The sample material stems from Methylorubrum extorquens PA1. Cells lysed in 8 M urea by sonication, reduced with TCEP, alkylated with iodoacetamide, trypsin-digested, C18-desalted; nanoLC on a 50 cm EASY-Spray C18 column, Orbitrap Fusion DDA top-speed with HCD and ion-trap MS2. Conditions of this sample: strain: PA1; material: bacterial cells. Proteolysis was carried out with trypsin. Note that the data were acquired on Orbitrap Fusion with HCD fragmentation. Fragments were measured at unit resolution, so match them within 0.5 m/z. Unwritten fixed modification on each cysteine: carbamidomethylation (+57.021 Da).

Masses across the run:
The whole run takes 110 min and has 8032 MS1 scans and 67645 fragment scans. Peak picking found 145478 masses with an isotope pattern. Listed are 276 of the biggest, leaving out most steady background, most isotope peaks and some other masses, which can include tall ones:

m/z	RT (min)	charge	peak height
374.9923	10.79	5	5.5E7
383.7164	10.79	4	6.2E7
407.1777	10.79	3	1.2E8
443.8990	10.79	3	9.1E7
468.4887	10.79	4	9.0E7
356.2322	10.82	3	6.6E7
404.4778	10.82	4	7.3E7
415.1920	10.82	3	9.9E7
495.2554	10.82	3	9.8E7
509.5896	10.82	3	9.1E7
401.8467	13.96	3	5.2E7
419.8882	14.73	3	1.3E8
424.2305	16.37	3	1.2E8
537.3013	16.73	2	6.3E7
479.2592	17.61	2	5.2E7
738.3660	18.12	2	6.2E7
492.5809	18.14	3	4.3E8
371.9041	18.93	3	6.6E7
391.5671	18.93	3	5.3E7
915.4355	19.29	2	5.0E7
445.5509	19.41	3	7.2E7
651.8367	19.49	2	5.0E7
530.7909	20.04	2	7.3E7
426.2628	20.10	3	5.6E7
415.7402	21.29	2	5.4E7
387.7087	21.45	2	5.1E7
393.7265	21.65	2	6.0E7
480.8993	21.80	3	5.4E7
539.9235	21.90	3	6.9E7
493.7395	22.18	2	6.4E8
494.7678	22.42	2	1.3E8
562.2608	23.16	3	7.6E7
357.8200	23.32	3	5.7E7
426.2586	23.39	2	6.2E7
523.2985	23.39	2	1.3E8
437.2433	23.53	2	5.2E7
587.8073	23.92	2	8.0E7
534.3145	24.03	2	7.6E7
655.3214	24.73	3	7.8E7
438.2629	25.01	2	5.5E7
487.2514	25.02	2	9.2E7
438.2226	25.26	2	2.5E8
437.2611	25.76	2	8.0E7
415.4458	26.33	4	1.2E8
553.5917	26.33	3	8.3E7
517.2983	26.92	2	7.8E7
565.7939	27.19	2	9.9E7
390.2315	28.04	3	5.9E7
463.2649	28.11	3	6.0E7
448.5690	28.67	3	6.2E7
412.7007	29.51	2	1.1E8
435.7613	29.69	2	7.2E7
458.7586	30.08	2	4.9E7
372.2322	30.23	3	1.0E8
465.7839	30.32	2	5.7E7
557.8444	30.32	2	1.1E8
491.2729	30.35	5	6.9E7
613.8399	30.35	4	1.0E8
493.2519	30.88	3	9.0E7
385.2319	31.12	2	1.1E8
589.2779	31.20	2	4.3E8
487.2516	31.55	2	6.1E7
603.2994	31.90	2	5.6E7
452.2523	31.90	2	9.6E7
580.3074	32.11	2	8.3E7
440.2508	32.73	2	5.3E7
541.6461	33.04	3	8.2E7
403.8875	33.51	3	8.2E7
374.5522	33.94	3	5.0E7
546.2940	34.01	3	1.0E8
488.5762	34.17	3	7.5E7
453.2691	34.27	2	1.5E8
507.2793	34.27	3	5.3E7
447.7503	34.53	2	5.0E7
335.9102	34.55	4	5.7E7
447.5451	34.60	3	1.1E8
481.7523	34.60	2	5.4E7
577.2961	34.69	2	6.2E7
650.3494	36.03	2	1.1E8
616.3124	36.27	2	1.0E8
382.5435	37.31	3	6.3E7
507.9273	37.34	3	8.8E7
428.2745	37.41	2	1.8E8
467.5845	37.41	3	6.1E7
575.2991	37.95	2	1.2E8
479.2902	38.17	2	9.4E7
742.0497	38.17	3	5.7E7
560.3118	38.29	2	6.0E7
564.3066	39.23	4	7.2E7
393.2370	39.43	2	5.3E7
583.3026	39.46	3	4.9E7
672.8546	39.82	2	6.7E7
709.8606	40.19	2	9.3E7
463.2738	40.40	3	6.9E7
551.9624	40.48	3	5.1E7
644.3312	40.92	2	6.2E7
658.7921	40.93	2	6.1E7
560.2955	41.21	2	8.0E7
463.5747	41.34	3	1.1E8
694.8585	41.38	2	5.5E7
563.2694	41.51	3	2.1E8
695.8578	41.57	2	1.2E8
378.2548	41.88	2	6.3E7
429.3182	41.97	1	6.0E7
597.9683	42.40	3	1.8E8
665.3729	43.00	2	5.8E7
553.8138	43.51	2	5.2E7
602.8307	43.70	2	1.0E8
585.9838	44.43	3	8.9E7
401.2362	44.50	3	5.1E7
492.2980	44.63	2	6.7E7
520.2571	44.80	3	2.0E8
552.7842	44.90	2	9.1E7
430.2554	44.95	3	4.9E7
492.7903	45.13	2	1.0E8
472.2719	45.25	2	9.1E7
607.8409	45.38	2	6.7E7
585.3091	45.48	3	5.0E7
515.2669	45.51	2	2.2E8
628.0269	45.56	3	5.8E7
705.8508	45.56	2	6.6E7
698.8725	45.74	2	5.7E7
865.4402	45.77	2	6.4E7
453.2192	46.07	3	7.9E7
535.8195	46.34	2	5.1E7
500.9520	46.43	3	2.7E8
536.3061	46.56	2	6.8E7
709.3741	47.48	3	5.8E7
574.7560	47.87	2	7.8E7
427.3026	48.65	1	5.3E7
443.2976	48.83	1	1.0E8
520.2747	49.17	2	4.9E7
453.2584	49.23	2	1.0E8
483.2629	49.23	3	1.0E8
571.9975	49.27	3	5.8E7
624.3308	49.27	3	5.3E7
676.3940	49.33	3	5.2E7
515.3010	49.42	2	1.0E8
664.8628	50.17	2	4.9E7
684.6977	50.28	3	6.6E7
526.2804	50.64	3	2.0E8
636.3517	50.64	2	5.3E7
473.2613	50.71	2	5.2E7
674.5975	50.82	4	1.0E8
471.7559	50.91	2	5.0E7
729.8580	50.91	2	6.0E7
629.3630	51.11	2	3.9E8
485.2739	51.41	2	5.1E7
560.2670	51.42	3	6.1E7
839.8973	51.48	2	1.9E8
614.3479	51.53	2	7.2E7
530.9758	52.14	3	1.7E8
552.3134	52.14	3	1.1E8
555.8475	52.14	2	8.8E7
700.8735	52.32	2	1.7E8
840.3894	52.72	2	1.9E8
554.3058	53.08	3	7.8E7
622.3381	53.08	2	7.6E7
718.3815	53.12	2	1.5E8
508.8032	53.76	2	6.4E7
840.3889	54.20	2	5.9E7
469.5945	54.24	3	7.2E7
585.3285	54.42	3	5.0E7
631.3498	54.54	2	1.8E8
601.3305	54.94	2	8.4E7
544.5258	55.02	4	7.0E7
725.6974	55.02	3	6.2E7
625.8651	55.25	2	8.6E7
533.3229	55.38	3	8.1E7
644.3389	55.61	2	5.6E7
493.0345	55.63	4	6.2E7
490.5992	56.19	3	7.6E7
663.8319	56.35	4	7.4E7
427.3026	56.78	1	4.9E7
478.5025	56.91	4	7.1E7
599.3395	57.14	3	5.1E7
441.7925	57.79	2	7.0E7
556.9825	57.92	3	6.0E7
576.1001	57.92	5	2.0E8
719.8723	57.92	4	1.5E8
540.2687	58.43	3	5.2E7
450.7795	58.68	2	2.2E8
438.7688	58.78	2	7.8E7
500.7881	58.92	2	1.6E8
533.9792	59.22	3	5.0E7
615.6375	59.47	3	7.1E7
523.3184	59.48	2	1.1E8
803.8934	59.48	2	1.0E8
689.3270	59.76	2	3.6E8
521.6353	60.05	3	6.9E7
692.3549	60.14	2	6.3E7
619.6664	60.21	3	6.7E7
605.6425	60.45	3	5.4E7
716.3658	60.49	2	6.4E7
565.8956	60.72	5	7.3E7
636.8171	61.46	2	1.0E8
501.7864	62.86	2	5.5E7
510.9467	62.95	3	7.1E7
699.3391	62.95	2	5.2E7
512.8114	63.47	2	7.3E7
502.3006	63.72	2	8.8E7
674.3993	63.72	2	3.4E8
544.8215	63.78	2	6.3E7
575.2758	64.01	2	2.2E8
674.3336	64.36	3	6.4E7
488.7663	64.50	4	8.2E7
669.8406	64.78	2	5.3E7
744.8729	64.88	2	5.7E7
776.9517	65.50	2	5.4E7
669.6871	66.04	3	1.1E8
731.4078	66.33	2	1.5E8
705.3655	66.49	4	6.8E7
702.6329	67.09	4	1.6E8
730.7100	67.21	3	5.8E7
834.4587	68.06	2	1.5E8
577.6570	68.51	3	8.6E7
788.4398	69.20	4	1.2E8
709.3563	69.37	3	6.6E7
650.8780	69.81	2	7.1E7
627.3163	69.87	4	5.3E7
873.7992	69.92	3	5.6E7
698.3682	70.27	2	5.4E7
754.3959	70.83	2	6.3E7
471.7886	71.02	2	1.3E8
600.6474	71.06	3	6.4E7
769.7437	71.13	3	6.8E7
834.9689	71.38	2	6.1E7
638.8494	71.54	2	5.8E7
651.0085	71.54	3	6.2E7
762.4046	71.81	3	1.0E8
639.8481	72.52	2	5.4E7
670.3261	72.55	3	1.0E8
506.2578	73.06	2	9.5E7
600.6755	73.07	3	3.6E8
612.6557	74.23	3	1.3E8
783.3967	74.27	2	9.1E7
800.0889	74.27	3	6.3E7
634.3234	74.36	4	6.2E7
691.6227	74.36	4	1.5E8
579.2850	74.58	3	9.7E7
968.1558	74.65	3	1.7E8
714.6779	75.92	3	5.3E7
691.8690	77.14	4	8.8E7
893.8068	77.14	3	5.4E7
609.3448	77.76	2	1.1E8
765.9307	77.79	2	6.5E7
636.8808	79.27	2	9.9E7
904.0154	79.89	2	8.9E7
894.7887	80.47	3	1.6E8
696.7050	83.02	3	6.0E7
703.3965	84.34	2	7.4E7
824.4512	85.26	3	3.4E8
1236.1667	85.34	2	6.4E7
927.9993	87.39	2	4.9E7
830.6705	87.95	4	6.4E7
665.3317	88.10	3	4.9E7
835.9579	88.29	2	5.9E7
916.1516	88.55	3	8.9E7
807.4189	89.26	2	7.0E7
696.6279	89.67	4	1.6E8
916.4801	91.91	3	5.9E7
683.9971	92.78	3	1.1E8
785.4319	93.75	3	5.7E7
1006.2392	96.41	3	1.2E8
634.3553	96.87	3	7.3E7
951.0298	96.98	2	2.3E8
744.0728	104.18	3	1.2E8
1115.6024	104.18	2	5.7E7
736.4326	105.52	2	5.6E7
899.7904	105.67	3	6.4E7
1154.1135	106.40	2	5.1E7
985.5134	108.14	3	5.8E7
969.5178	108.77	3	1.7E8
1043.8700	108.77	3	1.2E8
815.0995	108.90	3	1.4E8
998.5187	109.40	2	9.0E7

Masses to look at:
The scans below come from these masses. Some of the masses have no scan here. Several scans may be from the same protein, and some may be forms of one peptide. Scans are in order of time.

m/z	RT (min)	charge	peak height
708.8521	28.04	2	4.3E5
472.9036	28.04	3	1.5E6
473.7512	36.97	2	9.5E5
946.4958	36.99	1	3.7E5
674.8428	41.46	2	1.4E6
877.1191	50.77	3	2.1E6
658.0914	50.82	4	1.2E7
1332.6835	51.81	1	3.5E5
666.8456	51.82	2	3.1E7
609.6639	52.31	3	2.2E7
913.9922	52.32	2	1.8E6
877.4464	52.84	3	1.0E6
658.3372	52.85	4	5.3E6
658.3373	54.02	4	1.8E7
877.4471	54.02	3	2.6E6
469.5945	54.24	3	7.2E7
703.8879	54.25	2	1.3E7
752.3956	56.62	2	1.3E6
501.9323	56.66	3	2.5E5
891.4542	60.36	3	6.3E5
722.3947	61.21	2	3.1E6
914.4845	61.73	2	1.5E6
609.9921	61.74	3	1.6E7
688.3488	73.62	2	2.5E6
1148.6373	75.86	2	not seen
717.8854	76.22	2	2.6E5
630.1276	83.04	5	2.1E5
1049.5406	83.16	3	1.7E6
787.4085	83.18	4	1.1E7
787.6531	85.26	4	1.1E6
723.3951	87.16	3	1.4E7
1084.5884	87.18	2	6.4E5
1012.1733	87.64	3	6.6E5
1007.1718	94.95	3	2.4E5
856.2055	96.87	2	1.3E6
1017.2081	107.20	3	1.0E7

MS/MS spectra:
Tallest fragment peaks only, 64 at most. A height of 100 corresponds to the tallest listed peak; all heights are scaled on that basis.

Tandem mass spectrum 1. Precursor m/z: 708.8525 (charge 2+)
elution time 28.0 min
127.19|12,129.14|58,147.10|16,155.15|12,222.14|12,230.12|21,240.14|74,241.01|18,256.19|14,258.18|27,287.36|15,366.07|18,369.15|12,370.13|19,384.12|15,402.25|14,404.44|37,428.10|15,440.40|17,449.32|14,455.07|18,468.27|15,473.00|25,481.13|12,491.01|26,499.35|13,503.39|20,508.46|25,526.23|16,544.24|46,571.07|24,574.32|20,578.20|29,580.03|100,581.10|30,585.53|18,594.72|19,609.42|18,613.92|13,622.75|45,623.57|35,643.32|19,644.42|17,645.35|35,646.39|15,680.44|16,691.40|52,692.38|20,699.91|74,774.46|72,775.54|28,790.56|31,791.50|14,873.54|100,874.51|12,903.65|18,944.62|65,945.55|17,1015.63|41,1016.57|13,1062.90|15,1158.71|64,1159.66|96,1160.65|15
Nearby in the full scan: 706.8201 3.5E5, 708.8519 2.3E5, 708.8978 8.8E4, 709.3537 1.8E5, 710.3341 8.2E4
Possible identities:
1. GDGGDAAVEAAVKEK, 0.99
Source protein: Serine hydroxymethyltransferase (glyA, A9VYW6, Methylorubrum extorquens)
Ion assignments:
y1: 147.10
y3: 404.44
y4: 503.39
y5: 574.32
y6: 645.35
y7: 774.46
y8: 873.54
y9: 944.62
y10: 1015.63
y10^2: 508.46
y13^2: 622.75
y14^2: 680.44
b3: 230.12
b5: 402.25
b7: 544.24
b8: 643.32
y1-18: 129.14
y2-18: 258.18
b2-18: 155.15
b5-18: 384.12
b7-18: 526.23
prec-18^2: 699.91
y6 iso1: 646.39
y7 iso1: 775.54
y8 iso1: 874.51
y9 iso1: 945.55
y10 iso1: 1016.57

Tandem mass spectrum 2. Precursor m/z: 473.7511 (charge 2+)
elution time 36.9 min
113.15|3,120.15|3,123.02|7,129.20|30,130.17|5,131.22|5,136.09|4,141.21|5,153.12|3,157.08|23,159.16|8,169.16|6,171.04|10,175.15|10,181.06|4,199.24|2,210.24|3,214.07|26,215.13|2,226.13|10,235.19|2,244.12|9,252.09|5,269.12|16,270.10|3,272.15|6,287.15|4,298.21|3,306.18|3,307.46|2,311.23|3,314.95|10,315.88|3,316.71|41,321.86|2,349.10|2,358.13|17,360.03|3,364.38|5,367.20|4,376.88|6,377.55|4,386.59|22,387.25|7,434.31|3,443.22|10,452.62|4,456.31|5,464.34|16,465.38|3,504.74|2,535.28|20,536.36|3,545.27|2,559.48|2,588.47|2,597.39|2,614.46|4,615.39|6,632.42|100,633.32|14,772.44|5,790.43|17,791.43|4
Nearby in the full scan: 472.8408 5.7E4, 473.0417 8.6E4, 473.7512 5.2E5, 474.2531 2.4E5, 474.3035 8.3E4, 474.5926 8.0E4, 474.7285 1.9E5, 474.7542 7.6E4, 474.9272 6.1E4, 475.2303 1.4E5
Possible identities:
1. (+43.01)-LGTPASTTR, 0.90
Source protein: Serine hydroxymethyltransferase (glyA, A9VYW6, Methylorubrum extorquens)
Ion assignments:
y1: 175.15
y4: 464.34
y5: 535.28
y6: 632.42
y6^2: 316.71
y8: 790.43
b1: 157.08
b2: 214.07
y6-17: 615.39
a1: 129.20
a3: 287.15
y4 iso1: 465.38
y5 iso1: 536.36
y6 iso1: 633.32
y8 iso1: 791.43

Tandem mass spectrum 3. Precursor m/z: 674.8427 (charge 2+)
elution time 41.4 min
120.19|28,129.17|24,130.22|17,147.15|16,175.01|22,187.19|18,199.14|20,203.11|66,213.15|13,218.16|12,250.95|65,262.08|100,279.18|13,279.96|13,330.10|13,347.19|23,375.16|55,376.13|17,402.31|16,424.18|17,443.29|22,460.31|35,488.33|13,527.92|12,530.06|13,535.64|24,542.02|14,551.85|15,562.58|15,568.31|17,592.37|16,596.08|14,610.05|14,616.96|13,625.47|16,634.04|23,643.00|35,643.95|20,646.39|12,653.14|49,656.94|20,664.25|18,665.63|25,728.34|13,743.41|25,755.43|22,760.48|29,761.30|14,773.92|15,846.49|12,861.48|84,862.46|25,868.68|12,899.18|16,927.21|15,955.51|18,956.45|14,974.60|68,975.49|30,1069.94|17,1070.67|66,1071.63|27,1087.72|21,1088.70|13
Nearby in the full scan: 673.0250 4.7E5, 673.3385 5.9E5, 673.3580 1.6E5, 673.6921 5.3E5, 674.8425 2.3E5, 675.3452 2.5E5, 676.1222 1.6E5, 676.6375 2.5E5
Possible identities:
1. GGM(+15.99)ILTNDEALAK, 0.99
Source protein: Serine hydroxymethyltransferase (glyA, A9VYW6, Methylorubrum extorquens)
Ion assignments:
y1: 147.15
y2: 218.16
y4: 402.31
y6: 646.39
y7: 760.48
y8: 861.48
y9: 974.60
y10: 1087.72
b3: 262.08
b4: 375.16
b5: 488.33
y1-18: 129.17
y7-17: 743.41
a4: 347.19
a5: 460.31
b4 iso1: 376.13
y7 iso1: 761.30
y8 iso1: 862.46
y9 iso1: 975.49
y10 iso1: 1088.70

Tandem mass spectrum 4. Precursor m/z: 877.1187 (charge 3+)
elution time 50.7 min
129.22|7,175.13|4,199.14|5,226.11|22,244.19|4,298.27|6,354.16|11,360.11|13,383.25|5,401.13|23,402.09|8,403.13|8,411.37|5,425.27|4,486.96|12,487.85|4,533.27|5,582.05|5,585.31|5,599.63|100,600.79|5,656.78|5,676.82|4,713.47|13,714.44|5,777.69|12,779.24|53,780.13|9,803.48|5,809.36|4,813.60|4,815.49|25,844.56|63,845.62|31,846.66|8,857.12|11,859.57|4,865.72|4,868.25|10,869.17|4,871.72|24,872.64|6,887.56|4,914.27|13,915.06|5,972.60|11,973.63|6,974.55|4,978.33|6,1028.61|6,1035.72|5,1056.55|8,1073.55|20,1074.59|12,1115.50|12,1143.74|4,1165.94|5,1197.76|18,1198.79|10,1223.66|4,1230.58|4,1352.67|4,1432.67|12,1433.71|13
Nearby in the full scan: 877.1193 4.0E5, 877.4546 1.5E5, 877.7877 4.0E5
Possible identities:
1. ADITCNKNGVPFDPQKPTITSGIR, 0.99
Source protein: Serine hydroxymethyltransferase (glyA, A9VYW6, Methylorubrum extorquens)
Ion assignments:
y1: 175.13
y8: 844.56
y9: 972.60
y9^2: 486.96
y11: 1197.76
y11^2: 599.63
y14^2: 779.24
y16^2: 857.12
y17^2: 914.27
y18^2: 978.33
y20^2: 1115.50
y21^3: 777.69
y22^3: 815.49
b4: 401.13
b7: 803.48
b10: 1073.55
b13: 1432.67
b4-18: 383.25
b10-17: 1056.55
b4 iso1: 402.09
y8 iso1: 845.62
y9 iso1: 973.63
b10 iso1: 1074.59
y11 iso1: 1198.79

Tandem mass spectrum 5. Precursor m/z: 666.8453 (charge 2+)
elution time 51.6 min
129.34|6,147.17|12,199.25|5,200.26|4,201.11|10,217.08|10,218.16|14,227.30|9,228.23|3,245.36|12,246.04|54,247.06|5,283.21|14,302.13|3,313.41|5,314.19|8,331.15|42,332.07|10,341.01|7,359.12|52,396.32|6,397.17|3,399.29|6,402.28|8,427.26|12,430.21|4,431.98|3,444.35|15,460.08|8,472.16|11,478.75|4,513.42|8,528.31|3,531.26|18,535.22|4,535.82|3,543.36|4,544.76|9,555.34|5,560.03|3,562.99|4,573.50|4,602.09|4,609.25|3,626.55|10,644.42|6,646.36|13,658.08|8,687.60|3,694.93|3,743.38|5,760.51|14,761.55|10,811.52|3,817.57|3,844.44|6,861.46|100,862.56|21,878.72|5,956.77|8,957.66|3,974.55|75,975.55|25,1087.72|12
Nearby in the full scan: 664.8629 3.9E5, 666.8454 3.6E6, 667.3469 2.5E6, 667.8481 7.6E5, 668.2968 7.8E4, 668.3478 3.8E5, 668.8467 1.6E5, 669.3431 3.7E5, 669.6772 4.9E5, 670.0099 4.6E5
Compared with scan 3, the neutral mass is about 15.99 Da lighter. The peaks in common include that scan's y1, y4, y6, y7, y8, y9 and y10. Moved by the same mass: that scan's b3 to 246.04, b4 to 359.12, b5 to 472.16.
Possible identities:
1. GGMILTNDEALAK, 0.99
Source protein: Serine hydroxymethyltransferase (glyA, A9VYW6, Methylorubrum extorquens)
Ion assignments:
y1: 147.17
y3: 331.15
y4: 402.28
y5: 531.26
y6: 646.36
y7: 760.51
y8: 861.46
y9: 974.55
y10: 1087.72
y10^2: 544.76
b3: 246.04
b4: 359.12
b5: 472.16
b6: 573.50
y2-17: 201.11
y3-17: 314.19
y5-18: 513.42
y7-17: 743.38
y8-17: 844.44
b6-18: 555.34
a5: 444.35
y2 or a3: 218.16
y8 iso1: 862.56
y9 iso1: 975.55

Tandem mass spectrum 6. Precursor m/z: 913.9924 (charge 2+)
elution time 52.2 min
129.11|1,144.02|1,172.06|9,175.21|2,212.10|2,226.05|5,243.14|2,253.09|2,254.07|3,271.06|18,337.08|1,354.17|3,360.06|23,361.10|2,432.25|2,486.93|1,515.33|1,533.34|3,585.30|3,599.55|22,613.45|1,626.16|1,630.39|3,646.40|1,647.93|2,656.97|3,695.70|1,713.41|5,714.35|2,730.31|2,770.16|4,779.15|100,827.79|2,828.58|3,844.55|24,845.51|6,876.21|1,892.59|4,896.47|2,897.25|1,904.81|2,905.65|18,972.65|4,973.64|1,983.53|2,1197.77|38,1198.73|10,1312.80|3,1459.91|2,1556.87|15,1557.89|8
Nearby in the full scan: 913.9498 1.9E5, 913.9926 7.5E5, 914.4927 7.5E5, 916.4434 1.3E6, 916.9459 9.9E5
Relative to scan 4, this peptide measures about 802.36 Da lighter. The peaks in common include scan 4's y1, y8, y9, y11, y11^2 and y14^2. Moved by the same mass: that scan's b10 to 271.06 (b3 here), b13 to 630.39 (b6 here).
Possible identities:
1. NGVPFDPQKPTITSGIR, 0.99
Source protein: Serine hydroxymethyltransferase (glyA, A9VYW6, Methylorubrum extorquens)
Ion assignments:
y1: 175.21
y5: 533.34
y6: 646.40
y8: 844.55
y9: 972.65
y11: 1197.77
y11^2: 599.55
y12: 1312.80
y12^2: 656.97
y14: 1556.87
y14^2: 779.15
y15^2: 828.58
b2: 172.06
b3: 271.06
b6: 630.39
b9: 983.53
y14-18^2: 770.16
b3-18: 253.09
b3-17: 254.07
a3: 243.14
y8 iso1: 845.51
y9 iso1: 973.64
y11 iso1: 1198.73
y14 iso1: 1557.89

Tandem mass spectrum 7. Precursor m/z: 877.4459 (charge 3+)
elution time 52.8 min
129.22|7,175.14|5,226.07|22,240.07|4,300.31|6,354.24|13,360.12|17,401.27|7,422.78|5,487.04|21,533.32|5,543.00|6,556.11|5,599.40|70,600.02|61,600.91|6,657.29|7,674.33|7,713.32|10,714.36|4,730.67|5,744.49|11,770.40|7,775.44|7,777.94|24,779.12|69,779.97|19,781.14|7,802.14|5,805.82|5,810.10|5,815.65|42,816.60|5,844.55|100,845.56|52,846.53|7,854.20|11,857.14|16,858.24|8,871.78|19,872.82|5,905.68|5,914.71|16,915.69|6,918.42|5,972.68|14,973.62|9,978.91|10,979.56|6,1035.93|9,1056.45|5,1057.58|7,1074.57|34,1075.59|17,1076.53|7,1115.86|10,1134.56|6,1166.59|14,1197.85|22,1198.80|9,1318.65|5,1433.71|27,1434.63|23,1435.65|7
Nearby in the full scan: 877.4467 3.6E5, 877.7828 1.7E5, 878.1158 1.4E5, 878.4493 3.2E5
Compared with scan 4, the neutral mass is about 0.98 Da heavier. The peaks in common include scan 4's y11, y11^2, y14^2, y16^2, y17^2, y20^2, y21^3 and y22^3.
Possible identities:
1. ADITCNKN(+0.98)GVPFDPQKPTITSGIR, 0.95
Source protein: Serine hydroxymethyltransferase (glyA, A9VYW6, Methylorubrum extorquens)
Ion assignments:
y1: 175.14
y8: 844.55
y8^2: 422.78
y9: 972.68
y9^2: 487.04
y11: 1197.85
y11^2: 599.40
y13^2: 730.67
y14^2: 779.12
y16^2: 857.14
y17^2: 914.71
y18^2: 978.91
y19^2: 1035.93
y20^2: 1115.86
y20^3: 744.49
y21^2: 1166.59
y21^3: 777.94
y22^3: 815.65
y23^3: 854.20
b3: 300.31
b4: 401.27
b8: 918.42
b10: 1074.57
b12: 1318.65
b13: 1433.71
y17-18^2: 905.68
b6-18: 657.29
b10-17: 1057.58
a7: 775.44
prec-18^3: 871.78
y8 iso1: 845.56
y9 iso1: 973.62
b10 iso1: 1075.59
y11 iso1: 1198.80
b13 iso1: 1434.63

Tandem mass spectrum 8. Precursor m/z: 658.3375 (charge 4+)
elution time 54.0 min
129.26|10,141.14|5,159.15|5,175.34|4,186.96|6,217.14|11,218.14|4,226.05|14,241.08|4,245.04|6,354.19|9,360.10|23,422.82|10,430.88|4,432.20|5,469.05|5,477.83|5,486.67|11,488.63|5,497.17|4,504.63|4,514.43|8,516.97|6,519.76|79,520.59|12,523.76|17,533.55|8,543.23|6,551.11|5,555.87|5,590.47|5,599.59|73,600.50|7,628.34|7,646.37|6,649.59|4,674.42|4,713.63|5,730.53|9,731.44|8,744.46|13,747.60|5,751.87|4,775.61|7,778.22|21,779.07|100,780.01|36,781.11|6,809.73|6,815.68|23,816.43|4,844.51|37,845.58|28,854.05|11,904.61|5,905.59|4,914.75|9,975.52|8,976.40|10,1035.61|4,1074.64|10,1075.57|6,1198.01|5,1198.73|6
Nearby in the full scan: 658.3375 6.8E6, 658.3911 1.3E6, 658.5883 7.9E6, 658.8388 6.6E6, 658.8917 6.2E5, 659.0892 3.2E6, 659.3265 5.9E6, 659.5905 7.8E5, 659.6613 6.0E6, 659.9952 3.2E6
The same neutral mass as scan 7, in a different charge state. Shared peaks include scan 7's y11^2, y14^2, y17^2, y19^2, y20^3, y21^3, y22^3 and y23^3.
Possible identities:
1. ADITCNKN(+0.98)GVPFDPQKPTITSGIR, 0.85
2. ADITCN(+0.98)KNGVPFDPQKPTITSGIR, 0.10
Source protein: Serine hydroxymethyltransferase (glyA, A9VYW6, Methylorubrum extorquens)
Ion assignments for the leading candidate:
y1: 175.34
y5: 533.55
y6: 646.37
y7: 747.60
y8: 844.51
y8^2: 422.82
y10^2: 551.11
y11: 1198.01
y11^2: 599.59
y14^2: 779.07
y14^3: 519.76
y17^2: 914.75
y19^2: 1035.61
y20^3: 744.46
y21^3: 778.22
y22^3: 815.68
y23^3: 854.05
b9: 975.52
b10: 1074.64
a2: 159.15
y13^2 or y7-17: 730.53
b10 iso1: 1075.57

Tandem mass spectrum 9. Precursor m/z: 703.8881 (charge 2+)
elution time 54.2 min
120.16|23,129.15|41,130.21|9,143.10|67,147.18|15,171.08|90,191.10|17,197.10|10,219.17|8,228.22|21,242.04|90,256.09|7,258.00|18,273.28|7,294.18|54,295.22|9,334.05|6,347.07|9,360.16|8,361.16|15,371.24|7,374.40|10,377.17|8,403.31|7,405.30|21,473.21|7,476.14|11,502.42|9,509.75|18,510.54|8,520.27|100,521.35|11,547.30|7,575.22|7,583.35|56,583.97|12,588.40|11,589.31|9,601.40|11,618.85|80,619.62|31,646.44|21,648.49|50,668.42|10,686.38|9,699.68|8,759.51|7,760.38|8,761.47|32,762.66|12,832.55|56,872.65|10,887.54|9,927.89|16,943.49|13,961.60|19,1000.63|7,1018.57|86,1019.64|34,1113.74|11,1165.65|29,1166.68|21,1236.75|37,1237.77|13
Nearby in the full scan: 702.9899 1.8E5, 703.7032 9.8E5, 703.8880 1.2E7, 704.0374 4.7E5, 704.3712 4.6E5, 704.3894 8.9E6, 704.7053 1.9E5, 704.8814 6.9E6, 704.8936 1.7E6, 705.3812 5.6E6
Possible identities:
1. AVAFGEALKPEFK, 0.99
Source protein: Serine hydroxymethyltransferase (glyA, A9VYW6, Methylorubrum extorquens)
Ion assignments:
y1: 147.18
y2: 294.18
y4: 520.27
y5: 648.49
y6: 761.47
y7: 832.55
y8: 961.60
y9: 1018.57
y9^2: 509.75
y10: 1165.65
y10^2: 583.35
y11: 1236.75
y11^2: 618.85
y12^2: 668.42
b2: 171.08
b3: 242.04
b6: 575.22
b7: 646.44
b8: 759.51
b9: 887.54
b11: 1113.74
y1-18: 129.15
y3-18: 405.30
y8-18: 943.49
y9-18: 1000.63
b4-18: 371.24
a2: 143.10
a4: 361.16
a6: 547.30
imm. F: 120.16
y4 iso1: 521.35
y6 iso1: 762.66
y9 iso1: 1019.64
y10 iso1: 1166.68
y11 iso1: 1237.77

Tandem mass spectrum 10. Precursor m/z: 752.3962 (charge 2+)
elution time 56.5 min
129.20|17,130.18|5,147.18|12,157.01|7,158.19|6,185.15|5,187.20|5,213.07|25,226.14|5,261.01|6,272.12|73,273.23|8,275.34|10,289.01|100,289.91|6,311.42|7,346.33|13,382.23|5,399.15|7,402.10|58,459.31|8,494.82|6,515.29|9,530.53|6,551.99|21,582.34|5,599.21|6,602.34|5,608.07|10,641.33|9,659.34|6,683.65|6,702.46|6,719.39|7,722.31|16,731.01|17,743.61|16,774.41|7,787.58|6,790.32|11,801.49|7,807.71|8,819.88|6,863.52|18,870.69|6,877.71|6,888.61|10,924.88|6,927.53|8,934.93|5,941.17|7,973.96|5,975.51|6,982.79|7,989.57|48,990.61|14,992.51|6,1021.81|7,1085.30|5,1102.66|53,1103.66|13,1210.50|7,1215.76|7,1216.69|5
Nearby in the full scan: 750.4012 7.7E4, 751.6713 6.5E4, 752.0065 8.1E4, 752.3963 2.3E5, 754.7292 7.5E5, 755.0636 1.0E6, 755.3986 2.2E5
Possible identities:
1. (+43.01)-GGMILTNDEALAKK, 0.90
Source protein: Serine hydroxymethyltransferase (glyA, A9VYW6, Methylorubrum extorquens)
Ion assignments:
y1: 147.18
y2: 275.34
y3: 346.33
y4: 459.31
y5: 530.53
y6: 659.34
y7: 774.41
y8: 888.61
y9: 989.57
y10: 1102.66
y10^2: 551.99
y11: 1215.76
b3: 289.01
b4: 402.10
b5: 515.29
y1-18: 129.20
y6-18: 641.33
a3: 261.01
prec-18^2: 743.61
y9 iso1: 990.61
y10 iso1: 1103.66
y11 iso1: 1216.69

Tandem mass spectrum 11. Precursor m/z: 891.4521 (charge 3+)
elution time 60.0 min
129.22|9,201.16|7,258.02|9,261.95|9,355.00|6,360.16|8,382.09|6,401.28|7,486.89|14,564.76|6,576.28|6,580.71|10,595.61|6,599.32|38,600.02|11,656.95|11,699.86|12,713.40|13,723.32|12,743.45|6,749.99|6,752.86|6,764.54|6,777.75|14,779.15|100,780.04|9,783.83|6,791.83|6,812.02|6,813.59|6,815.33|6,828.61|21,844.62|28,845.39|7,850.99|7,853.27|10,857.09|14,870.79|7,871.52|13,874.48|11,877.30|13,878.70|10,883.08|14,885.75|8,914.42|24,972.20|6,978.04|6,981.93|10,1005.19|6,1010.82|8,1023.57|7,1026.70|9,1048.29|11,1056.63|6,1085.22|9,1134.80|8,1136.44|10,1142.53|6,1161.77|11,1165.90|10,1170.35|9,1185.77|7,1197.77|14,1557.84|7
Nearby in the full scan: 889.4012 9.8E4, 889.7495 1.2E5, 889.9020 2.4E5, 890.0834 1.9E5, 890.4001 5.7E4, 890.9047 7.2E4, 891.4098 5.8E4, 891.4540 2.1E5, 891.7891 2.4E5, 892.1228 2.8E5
Possible identities:
1. ADITCNK(+43.01)NGVPFDPQKPTITSGIR, 0.30
2. (+43.01)-ADITCNKNGVPFDPQKPTITSGIR, 0.05
3. other, 0.65
Source protein: Serine hydroxymethyltransferase (glyA, A9VYW6, Methylorubrum extorquens), if the peptide is right
Ion assignments for the leading candidate:
y8: 844.62
y9^2: 486.89
y11: 1197.77
y11^2: 599.32
y12^2: 656.95
y14^2: 779.15
y15^2: 828.61
y16^2: 857.09
y17^2: 914.42
y19^2: 1056.63
y20^2: 1136.44
y21^3: 791.83
b4: 401.28
b15^2: 850.99
b18-18^2: 1005.19
prec-18^3: 885.75

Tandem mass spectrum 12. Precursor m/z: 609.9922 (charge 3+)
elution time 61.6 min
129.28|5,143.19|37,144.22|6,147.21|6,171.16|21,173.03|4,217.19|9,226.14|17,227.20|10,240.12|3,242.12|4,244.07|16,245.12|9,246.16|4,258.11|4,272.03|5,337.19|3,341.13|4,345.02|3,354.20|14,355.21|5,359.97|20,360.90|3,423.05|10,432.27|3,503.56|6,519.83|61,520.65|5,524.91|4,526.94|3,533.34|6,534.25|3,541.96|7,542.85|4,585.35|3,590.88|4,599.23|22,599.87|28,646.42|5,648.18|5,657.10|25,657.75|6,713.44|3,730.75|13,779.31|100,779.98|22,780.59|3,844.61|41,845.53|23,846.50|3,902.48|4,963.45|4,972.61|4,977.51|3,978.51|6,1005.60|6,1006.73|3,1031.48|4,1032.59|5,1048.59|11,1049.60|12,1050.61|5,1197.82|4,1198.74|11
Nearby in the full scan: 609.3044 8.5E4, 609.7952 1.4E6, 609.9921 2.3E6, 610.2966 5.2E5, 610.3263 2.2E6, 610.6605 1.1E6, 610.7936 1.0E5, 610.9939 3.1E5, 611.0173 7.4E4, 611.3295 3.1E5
Compared with scan 6, the neutral mass is about 0.98 Da heavier. The peaks in common include that scan's y5, y6, y8, y9, y11, y11^2, y12^2 and y14^2.
Possible identities:
1. N(+0.98)GVPFDPQKPTITSGIR, 0.98
Source protein: Serine hydroxymethyltransferase (glyA, A9VYW6, Methylorubrum extorquens)
Ion assignments:
y4: 432.27
y5: 533.34
y6: 646.42
y8: 844.61
y8^2: 423.05
y9: 972.61
y11: 1197.82
y11^2: 599.23
y12^2: 657.10
y13^2: 730.75
y14^2: 779.31
y14^3: 519.83
b2: 173.03
b3: 272.03
a3: 244.07
y8 iso1: 845.53

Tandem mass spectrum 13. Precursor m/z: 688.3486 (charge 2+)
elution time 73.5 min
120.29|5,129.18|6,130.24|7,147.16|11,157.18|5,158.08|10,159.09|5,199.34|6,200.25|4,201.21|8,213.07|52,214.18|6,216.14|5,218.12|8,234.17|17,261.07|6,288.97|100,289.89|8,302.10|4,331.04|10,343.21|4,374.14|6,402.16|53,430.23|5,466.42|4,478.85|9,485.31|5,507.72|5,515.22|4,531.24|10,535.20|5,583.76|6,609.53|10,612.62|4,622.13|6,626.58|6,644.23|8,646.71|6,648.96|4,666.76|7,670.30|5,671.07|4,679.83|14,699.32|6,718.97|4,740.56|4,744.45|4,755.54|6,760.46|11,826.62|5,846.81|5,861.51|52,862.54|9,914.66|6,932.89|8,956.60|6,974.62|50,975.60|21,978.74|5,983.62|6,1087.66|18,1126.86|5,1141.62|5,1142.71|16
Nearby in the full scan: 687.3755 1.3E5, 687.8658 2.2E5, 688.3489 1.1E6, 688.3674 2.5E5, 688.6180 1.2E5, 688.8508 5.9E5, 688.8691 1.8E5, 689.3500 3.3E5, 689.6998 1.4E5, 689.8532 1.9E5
Relative to scan 5, the neutral mass is about 43.01 Da heavier. The peaks in common include that scan's y1, y3, y5, y7, y8, y9 and y10. Moved by the same mass: scan 5's b3 to 288.97, b5 to 515.22.
Possible identities:
1. (+43.01)-GGMILTNDEALAK, 0.80
2. other, 0.20
Source protein: Serine hydroxymethyltransferase (glyA, A9VYW6, Methylorubrum extorquens), if the peptide is right
Ion assignments:
y1: 147.16
y2: 218.12
y3: 331.04
y5: 531.24
y7: 760.46
y8: 861.51
y9: 974.62
y10: 1087.66
b2: 158.08
b3: 288.97
b5: 515.22
y1-18: 129.18
y2-17: 201.21
y9-18^2: 478.85
b11-17: 1141.62
a3: 261.07
a4: 374.14
b4 or y4: 402.16
y8 iso1: 862.54
y9 iso1: 975.60

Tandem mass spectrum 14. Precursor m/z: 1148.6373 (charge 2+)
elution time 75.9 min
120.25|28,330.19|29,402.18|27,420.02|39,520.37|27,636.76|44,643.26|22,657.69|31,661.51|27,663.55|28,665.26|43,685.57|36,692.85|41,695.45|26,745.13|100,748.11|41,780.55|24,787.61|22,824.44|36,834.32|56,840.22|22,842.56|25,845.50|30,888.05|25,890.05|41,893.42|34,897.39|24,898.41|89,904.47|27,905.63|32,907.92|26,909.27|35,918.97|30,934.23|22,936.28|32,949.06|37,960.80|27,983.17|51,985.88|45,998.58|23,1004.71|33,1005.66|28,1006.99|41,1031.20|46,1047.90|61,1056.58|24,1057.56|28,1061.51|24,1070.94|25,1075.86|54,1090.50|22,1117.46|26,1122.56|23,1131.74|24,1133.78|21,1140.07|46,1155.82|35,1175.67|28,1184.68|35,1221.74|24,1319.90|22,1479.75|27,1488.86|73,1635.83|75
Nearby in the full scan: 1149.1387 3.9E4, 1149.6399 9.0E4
Possible identities:
1. KFNSAIFPGLQGGPLMHVIAAK, 0.90
Source protein: Serine hydroxymethyltransferase (glyA, A9VYW6, Methylorubrum extorquens)
Ion assignments:
y4: 402.18
y12: 1221.74
y15: 1488.86
y15^2: 745.13
y16: 1635.83
b6: 661.51
b8: 905.63
b19^2: 1004.71
b6-18: 643.26
b10-18: 1057.56
a5: 520.37
a7: 780.55
a11: 1175.67
prec-18^2: 1140.07
imm. F: 120.25

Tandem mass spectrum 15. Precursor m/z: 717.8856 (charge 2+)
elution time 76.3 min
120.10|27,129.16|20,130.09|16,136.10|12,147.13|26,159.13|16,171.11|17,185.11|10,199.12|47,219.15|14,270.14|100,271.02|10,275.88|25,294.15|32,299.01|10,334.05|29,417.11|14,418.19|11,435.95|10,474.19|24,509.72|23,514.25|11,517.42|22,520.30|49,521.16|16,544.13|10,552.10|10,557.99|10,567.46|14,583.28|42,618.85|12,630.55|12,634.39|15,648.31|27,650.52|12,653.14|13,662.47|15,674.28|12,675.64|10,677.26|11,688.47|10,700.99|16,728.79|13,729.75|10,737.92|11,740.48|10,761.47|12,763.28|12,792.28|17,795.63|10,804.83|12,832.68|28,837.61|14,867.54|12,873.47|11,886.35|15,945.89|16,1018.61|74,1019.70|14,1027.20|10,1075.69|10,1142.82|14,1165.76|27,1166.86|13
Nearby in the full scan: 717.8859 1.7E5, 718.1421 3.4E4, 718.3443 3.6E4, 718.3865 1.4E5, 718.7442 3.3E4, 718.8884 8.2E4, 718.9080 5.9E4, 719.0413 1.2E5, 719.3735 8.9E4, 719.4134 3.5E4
Against scan 9, the neutral mass is about 27.99 Da heavier. The peaks in common include that scan's y2, y4, y5, y6, y9, y10, y10^2 and y11^2. Moved by the same mass: that scan's b2 to 199.12, b3 to 270.14, b7 to 674.28.
Possible identities:
1. (+27.99)-AVAFGEALKPEFK, 0.90
Source protein: Serine hydroxymethyltransferase (glyA, A9VYW6, Methylorubrum extorquens)
Ion assignments:
y1: 147.13
y2: 294.15
y4: 520.30
y5: 648.31
y6: 761.47
y9: 1018.61
y10: 1165.76
y10^2: 583.28
y11^2: 618.85
b2: 199.12
b3: 270.14
b5: 474.19
b7: 674.28
y1-18: 129.16
a2: 171.11
b4 or y7^2: 417.11
imm. F: 120.10
y4 iso1: 521.16
y9 iso1: 1019.70
y10 iso1: 1166.86

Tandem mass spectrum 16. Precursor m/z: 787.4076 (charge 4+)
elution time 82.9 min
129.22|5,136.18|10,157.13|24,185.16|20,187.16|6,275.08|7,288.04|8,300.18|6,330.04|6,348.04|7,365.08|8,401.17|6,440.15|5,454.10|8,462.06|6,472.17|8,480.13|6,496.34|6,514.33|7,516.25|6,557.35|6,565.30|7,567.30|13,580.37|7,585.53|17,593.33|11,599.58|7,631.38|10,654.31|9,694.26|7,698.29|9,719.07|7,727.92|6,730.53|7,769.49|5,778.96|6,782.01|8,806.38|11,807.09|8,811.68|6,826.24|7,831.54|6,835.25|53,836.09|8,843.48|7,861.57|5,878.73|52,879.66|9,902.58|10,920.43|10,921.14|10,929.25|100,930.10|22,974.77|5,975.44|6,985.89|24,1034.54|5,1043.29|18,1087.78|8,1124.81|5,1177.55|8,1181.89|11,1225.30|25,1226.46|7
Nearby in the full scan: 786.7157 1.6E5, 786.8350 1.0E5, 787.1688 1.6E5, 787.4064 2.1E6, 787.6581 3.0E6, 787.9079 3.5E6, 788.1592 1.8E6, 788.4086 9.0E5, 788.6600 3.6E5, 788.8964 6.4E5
Possible identities:
1. ALADTIISGGYDITSGGTDNHLMLVDLQKK, 0.99
Source protein: Serine hydroxymethyltransferase (glyA, A9VYW6, Methylorubrum extorquens)
Ion assignments:
y2: 275.08
y4: 516.25
y5: 631.38
y6: 730.53
y7: 843.48
y9: 1087.78
y14^2: 806.38
y15^2: 835.25
y16^2: 878.73
y17^2: 929.25
y18^2: 985.89
y19^2: 1043.29
y20^2: 1124.81
y22^2: 1181.89
y23^2: 1225.30
b2: 185.16
b5: 472.17
b7: 698.29
b12: 1177.55
b6-18: 567.30
a2: 157.13
imm. Y: 136.18

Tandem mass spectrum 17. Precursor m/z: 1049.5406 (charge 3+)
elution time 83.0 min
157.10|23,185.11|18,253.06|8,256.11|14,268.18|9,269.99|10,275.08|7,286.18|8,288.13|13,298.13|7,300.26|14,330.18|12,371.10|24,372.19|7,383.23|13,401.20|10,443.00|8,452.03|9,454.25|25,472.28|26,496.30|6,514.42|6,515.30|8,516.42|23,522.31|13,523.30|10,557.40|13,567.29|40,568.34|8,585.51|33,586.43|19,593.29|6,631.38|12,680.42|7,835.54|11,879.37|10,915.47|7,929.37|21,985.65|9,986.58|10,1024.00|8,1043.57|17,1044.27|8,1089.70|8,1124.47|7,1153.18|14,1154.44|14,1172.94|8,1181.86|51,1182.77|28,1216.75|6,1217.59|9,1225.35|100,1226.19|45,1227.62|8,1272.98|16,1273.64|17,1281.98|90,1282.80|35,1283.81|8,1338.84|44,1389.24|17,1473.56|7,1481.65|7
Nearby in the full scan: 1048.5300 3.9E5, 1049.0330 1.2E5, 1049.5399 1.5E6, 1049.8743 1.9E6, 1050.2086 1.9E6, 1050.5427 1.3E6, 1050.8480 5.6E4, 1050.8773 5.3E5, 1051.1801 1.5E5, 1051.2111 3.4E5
Same neutral mass as scan 16, in a different charge state and at about the same time. Recurring here: that scan's y2, y4, y5, y17^2, y18^2, y20^2, y22^2 and y23^2.
Possible identities:
1. ALADTIISGGYDITSGGTDNHLMLVDLQKK, 0.99
Source protein: Serine hydroxymethyltransferase (glyA, A9VYW6, Methylorubrum extorquens)
Ion assignments:
y2: 275.08
y4: 516.42
y5: 631.38
y11: 1338.84
y17^2: 929.37
y18^2: 985.65
y20^2: 1124.47
y22^2: 1181.86
y23^2: 1225.35
y24^2: 1281.98
y28^2: 1481.65
b2: 185.11
b3: 256.11
b4: 371.10
b5: 472.28
b6: 585.51
b5-18: 454.25
b6-18: 567.29
b7-18: 680.42
a2: 157.10
a6 or y15^3: 557.40
b4 iso1: 372.19
b6-18 iso1: 568.34

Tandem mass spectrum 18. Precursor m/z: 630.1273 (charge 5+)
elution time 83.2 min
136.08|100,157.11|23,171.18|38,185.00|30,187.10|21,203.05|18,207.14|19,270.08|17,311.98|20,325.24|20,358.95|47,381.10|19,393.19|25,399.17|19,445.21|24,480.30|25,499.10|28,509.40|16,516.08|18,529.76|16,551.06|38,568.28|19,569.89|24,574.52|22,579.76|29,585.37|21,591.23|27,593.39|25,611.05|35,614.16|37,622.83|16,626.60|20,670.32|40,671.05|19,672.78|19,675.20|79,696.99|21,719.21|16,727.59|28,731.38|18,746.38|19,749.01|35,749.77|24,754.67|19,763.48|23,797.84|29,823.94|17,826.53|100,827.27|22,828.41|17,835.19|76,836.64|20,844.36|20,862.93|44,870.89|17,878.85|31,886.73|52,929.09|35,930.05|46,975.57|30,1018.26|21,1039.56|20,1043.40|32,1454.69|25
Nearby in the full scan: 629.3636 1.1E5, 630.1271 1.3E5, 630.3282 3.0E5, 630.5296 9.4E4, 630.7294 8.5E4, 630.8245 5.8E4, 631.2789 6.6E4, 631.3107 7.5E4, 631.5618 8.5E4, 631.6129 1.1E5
Same neutral mass as scan 17, in a different charge state and at about the same time. Shared peaks include scan 17's b2, b6 and y17^2.
Possible identities:
1. ALADTIISGGYDITSGGTDNHLMLVDLQKK, 0.90
Source protein: Serine hydroxymethyltransferase (glyA, A9VYW6, Methylorubrum extorquens)
Ion assignments:
y12^2: 727.59
y15^2: 835.19
y16^2: 878.85
y17^2: 929.09
y19^2: 1043.40
b2: 185.00
b6: 585.37
a2: 157.11
y11^2 or a7: 670.32
prec-18^5: 626.60
imm. Y: 136.08

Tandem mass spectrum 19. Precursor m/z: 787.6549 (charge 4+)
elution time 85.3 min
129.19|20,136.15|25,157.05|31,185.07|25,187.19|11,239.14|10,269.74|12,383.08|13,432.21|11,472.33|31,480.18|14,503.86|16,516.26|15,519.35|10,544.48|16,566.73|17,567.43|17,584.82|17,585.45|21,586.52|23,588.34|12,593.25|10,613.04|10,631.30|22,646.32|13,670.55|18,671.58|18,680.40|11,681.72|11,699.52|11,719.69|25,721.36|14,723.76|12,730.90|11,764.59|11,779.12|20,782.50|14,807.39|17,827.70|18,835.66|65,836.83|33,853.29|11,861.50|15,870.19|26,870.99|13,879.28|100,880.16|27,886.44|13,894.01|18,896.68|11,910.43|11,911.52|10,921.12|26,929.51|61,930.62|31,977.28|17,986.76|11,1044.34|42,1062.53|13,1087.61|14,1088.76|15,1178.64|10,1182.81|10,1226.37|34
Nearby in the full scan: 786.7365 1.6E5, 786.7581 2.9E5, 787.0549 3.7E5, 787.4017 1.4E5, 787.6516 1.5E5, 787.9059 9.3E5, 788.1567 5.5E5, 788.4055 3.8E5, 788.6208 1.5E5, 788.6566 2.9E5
Relative to scan 16, the neutral mass is about 0.99 Da heavier. Recurring here: that scan's b2, b5, y4, y5, y15^2 and y17^2.
Possible identities:
1. ALADTIISGGYDITSGGTDN(+0.98)HLMLVDLQKK, 0.90
Source protein: Serine hydroxymethyltransferase (glyA, A9VYW6, Methylorubrum extorquens)
Ion assignments:
y4: 516.26
y5: 631.30
y9^2: 544.48
y10^2: 613.04
y15^2: 835.66
y16^2: 879.28
y16^3: 586.52
y17^2: 929.51
b2: 185.07
b5: 472.33
b6: 585.45
b11: 1062.53
b6-18: 567.43
b7-18: 680.40
a2: 157.05
y11^2 or a7: 670.55
y9 or b22^2: 1087.61
imm. Y: 136.15

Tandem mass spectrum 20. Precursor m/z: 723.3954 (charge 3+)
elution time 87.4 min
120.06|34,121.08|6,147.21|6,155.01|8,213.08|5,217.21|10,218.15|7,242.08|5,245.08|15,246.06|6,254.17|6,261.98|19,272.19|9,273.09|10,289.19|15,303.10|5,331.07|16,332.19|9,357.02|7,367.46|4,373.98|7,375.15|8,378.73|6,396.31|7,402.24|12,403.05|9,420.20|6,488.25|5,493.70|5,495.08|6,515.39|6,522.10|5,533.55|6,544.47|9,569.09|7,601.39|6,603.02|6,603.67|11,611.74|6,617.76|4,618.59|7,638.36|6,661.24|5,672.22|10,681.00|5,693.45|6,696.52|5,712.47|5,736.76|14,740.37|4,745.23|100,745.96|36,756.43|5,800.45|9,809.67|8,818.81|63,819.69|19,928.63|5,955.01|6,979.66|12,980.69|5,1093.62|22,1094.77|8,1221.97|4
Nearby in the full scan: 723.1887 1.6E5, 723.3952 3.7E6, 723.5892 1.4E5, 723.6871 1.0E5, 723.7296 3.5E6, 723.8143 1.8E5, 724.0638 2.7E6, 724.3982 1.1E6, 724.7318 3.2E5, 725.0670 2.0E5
Compared with scan 14, this peptide measures about 128.10 Da lighter. Recurring here: scan 14's y4 and y15^2. Moved by the same mass: that scan's y12 to 1093.62 (y11 here).
Possible identities:
1. FNSAIFPGLQGGPLMHVIAAK, 0.99
Source protein: Serine hydroxymethyltransferase (glyA, A9VYW6, Methylorubrum extorquens)
Ion assignments:
y1: 147.21
y3: 289.19
y4: 402.24
y6: 638.36
y9: 979.66
y11: 1093.62
y14^2: 696.52
y15^2: 745.23
y16^2: 818.81
b2: 261.98
b4: 420.20
y3-17: 272.19
b2-17: 245.08
b3-18: 331.07
imm. F: 120.06
y9 iso1: 980.69
y11 iso1: 1094.77

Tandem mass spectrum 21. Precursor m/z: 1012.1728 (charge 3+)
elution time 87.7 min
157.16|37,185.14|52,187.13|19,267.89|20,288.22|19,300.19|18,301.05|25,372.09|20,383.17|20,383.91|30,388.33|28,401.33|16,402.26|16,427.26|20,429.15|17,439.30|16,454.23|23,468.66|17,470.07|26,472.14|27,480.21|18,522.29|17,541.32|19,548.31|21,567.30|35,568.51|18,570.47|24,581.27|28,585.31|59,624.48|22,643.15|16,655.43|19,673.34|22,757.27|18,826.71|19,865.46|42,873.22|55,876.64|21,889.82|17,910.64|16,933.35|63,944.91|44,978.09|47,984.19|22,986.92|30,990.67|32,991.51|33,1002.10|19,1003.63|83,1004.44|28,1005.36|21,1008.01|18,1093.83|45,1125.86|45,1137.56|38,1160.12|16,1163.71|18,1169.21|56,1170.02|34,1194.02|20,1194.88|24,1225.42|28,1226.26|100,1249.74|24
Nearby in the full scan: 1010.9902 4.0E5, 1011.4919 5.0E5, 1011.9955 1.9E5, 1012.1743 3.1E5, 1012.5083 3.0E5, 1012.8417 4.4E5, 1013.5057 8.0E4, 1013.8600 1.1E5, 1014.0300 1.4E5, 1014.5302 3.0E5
Compared with scan 17, this peptide measures about 112.10 Da lighter. Shared peaks include scan 17's b2, b5 and b6. Moved by the same mass, divided by the ion's charge: that scan's y17^2 to 873.22 (y16^2 here), y22^2 to 1125.86 (y21^2 here), y23^2 to 1169.21 (y22^2 here).
Possible identities:
1. ALADTIISGGYDITSGGTDNHLM(+15.99)LVDLQK, 0.90
Source protein: Serine hydroxymethyltransferase (glyA, A9VYW6, Methylorubrum extorquens)
Ion assignments:
y3: 388.33
y16^2: 873.22
y18^2: 986.92
y21^2: 1125.86
y22^2: 1169.21
y23^2: 1225.42
b2: 185.14
b5: 472.14
b6: 585.31
b5-18: 454.23
b6-18: 567.30
a2: 157.16

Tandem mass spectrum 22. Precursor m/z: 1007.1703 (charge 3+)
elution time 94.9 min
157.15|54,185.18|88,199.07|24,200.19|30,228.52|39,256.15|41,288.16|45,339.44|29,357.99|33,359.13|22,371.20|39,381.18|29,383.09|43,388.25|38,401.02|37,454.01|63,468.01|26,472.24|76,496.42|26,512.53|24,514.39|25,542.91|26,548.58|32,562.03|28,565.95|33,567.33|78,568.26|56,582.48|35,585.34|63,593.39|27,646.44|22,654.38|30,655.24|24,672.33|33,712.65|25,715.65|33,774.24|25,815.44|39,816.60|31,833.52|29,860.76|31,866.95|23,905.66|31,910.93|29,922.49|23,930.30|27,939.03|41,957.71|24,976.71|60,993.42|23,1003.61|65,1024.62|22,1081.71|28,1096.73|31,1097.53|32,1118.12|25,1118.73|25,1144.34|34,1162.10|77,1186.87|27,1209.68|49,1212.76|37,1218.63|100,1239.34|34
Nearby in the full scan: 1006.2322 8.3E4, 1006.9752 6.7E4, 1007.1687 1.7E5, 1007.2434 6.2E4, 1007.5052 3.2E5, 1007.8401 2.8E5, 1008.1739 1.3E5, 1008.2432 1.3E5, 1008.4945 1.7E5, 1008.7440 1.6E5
Against scan 19, this peptide measures about 128.10 Da lighter. Shared peaks include scan 19's b2, b5 and b6. Shifted by that mass: that scan's y4 to 388.25 (y3 here).
Possible identities:
1. ALADTIISGGYDITSGGTDN(+0.98)HLMLVDLQK, 0.70
2. other, 0.30
Source protein: Serine hydroxymethyltransferase (glyA, A9VYW6, Methylorubrum extorquens), if the peptide is right
Ion assignments:
y3: 388.25
y9: 1096.73
y21^2: 1118.12
b2: 185.18
b3: 256.15
b4: 371.20
b5: 472.24
b6: 585.34
b24^2: 1209.68
b6-18: 567.33
a2: 157.15

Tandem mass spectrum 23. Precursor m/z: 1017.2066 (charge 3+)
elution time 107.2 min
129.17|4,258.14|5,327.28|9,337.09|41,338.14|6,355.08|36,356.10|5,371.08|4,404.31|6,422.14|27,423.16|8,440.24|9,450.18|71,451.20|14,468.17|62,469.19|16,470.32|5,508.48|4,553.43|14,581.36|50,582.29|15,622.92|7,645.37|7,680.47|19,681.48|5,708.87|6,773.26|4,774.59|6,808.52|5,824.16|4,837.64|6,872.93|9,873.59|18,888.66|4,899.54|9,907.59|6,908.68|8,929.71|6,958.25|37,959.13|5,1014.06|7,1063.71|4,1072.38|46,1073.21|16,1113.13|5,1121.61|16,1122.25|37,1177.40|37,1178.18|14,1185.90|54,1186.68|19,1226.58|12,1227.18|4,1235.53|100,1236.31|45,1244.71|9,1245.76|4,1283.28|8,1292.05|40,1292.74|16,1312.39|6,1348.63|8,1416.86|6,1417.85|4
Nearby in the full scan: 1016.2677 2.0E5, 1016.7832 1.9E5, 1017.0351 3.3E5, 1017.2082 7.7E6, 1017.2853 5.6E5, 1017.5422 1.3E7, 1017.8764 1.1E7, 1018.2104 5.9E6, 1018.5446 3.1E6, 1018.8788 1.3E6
Compared with scan 1, this peptide measures about 1632.91 Da heavier. The peaks in common include that scan's y3, y6, y7, y8, y10^2 and y13^2.
Possible identities:
1. (-17.03)-QVGSLIVQVLDGIAEKGDGGDAAVEAAVKEK, 0.99
Source protein: Serine hydroxymethyltransferase (glyA, A9VYW6, Methylorubrum extorquens)
Ion assignments:
y3: 404.31
y6: 645.37
y7: 774.59
y8: 873.59
y10^2: 508.48
y13: 1244.71
y13^2: 622.92
y15: 1416.86
y15^2: 708.87
y16^2: 773.26
y18^2: 872.93
y19^2: 929.71
y20^2: 958.25
y22^2: 1072.38
y23^2: 1121.61
y24^2: 1185.90
y25^2: 1235.53
y26^2: 1292.05
y27^3: 899.54
b4: 355.08
b5: 468.17
b6: 581.36
b7: 680.47
b8: 808.52
b9: 907.59
y1-18: 129.17
y2-18: 258.14
b4-18: 337.09
b5-18: 450.18
a4: 327.28
a5: 440.24
a6: 553.43
b4 iso1: 356.10
b5-18 iso1: 451.20
b5 iso1: 469.19
b6 iso1: 582.29
b7 iso1: 681.48
y13 iso1: 1245.76
y15 iso1: 1417.85

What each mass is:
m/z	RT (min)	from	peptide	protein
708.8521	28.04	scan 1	GDGGDAAVEAAVKEK	glyA
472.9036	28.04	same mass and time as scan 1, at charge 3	GDGGDAAVEAAVKEK	glyA
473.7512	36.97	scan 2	(+43.01)-LGTPASTTR	glyA
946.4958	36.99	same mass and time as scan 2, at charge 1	(+43.01)-LGTPASTTR	glyA
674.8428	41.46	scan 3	GGM(+15.99)ILTNDEALAK	glyA
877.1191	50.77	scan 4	ADITCNKNGVPFDPQKPTITSGIR	glyA
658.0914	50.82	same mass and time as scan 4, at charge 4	ADITCNKNGVPFDPQKPTITSGIR	glyA
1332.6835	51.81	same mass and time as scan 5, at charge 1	GGMILTNDEALAK	glyA
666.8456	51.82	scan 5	GGMILTNDEALAK	glyA
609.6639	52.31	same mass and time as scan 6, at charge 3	NGVPFDPQKPTITSGIR	glyA
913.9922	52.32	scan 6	NGVPFDPQKPTITSGIR	glyA
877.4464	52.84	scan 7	ADITCNKN(+0.98)GVPFDPQKPTITSGIR	glyA
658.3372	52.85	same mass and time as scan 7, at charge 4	ADITCNKN(+0.98)GVPFDPQKPTITSGIR	glyA
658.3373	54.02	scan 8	ADITCNKN(+0.98)GVPFDPQKPTITSGIR (site uncertain)	glyA
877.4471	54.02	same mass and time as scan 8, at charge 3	ADITCNKN(+0.98)GVPFDPQKPTITSGIR (site uncertain)	glyA
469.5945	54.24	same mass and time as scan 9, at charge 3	AVAFGEALKPEFK	glyA
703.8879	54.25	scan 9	AVAFGEALKPEFK	glyA
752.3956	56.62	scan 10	(+43.01)-GGMILTNDEALAKK	glyA
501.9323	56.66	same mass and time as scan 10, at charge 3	(+43.01)-GGMILTNDEALAKK	glyA
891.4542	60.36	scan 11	ADITCNK(+43.01)NGVPFDPQKPTITSGIR (only a guess)	glyA, if the peptide is right
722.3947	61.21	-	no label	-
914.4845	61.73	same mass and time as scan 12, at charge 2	N(+0.98)GVPFDPQKPTITSGIR	glyA
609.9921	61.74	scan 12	N(+0.98)GVPFDPQKPTITSGIR	glyA
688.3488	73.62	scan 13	(+43.01)-GGMILTNDEALAK (uncertain)	glyA, if the peptide is right
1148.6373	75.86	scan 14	KFNSAIFPGLQGGPLMHVIAAK	glyA
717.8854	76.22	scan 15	(+27.99)-AVAFGEALKPEFK	glyA
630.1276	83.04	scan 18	ALADTIISGGYDITSGGTDNHLMLVDLQKK	glyA
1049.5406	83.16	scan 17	ALADTIISGGYDITSGGTDNHLMLVDLQKK	glyA
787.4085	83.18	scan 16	ALADTIISGGYDITSGGTDNHLMLVDLQKK	glyA
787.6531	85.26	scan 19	ALADTIISGGYDITSGGTDN(+0.98)HLMLVDLQKK	glyA
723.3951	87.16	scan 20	FNSAIFPGLQGGPLMHVIAAK	glyA
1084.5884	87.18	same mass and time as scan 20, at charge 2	FNSAIFPGLQGGPLMHVIAAK	glyA
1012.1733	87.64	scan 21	ALADTIISGGYDITSGGTDNHLM(+15.99)LVDLQK	glyA
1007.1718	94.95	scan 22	ALADTIISGGYDITSGGTDN(+0.98)HLMLVDLQK (uncertain)	glyA, if the peptide is right
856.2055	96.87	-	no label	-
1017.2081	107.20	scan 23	(-17.03)-QVGSLIVQVLDGIAEKGDGGDAAVEAAVKEK	glyA

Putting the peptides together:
- Scans 1, 2, 3, 4, 5, 6, 7, 8, 9, 10, 12, 14, 15, 16, 17, 18, 19, 20, 21 and 23: 12 peptides of Serine hydroxymethyltransferase (glyA, A9VYW6, Methylorubrum extorquens). These scans cover residues 249-296, 308-337, 351-383 and 392-422 of its 434 residues. Scans 11, 13 and 22 may belong here too.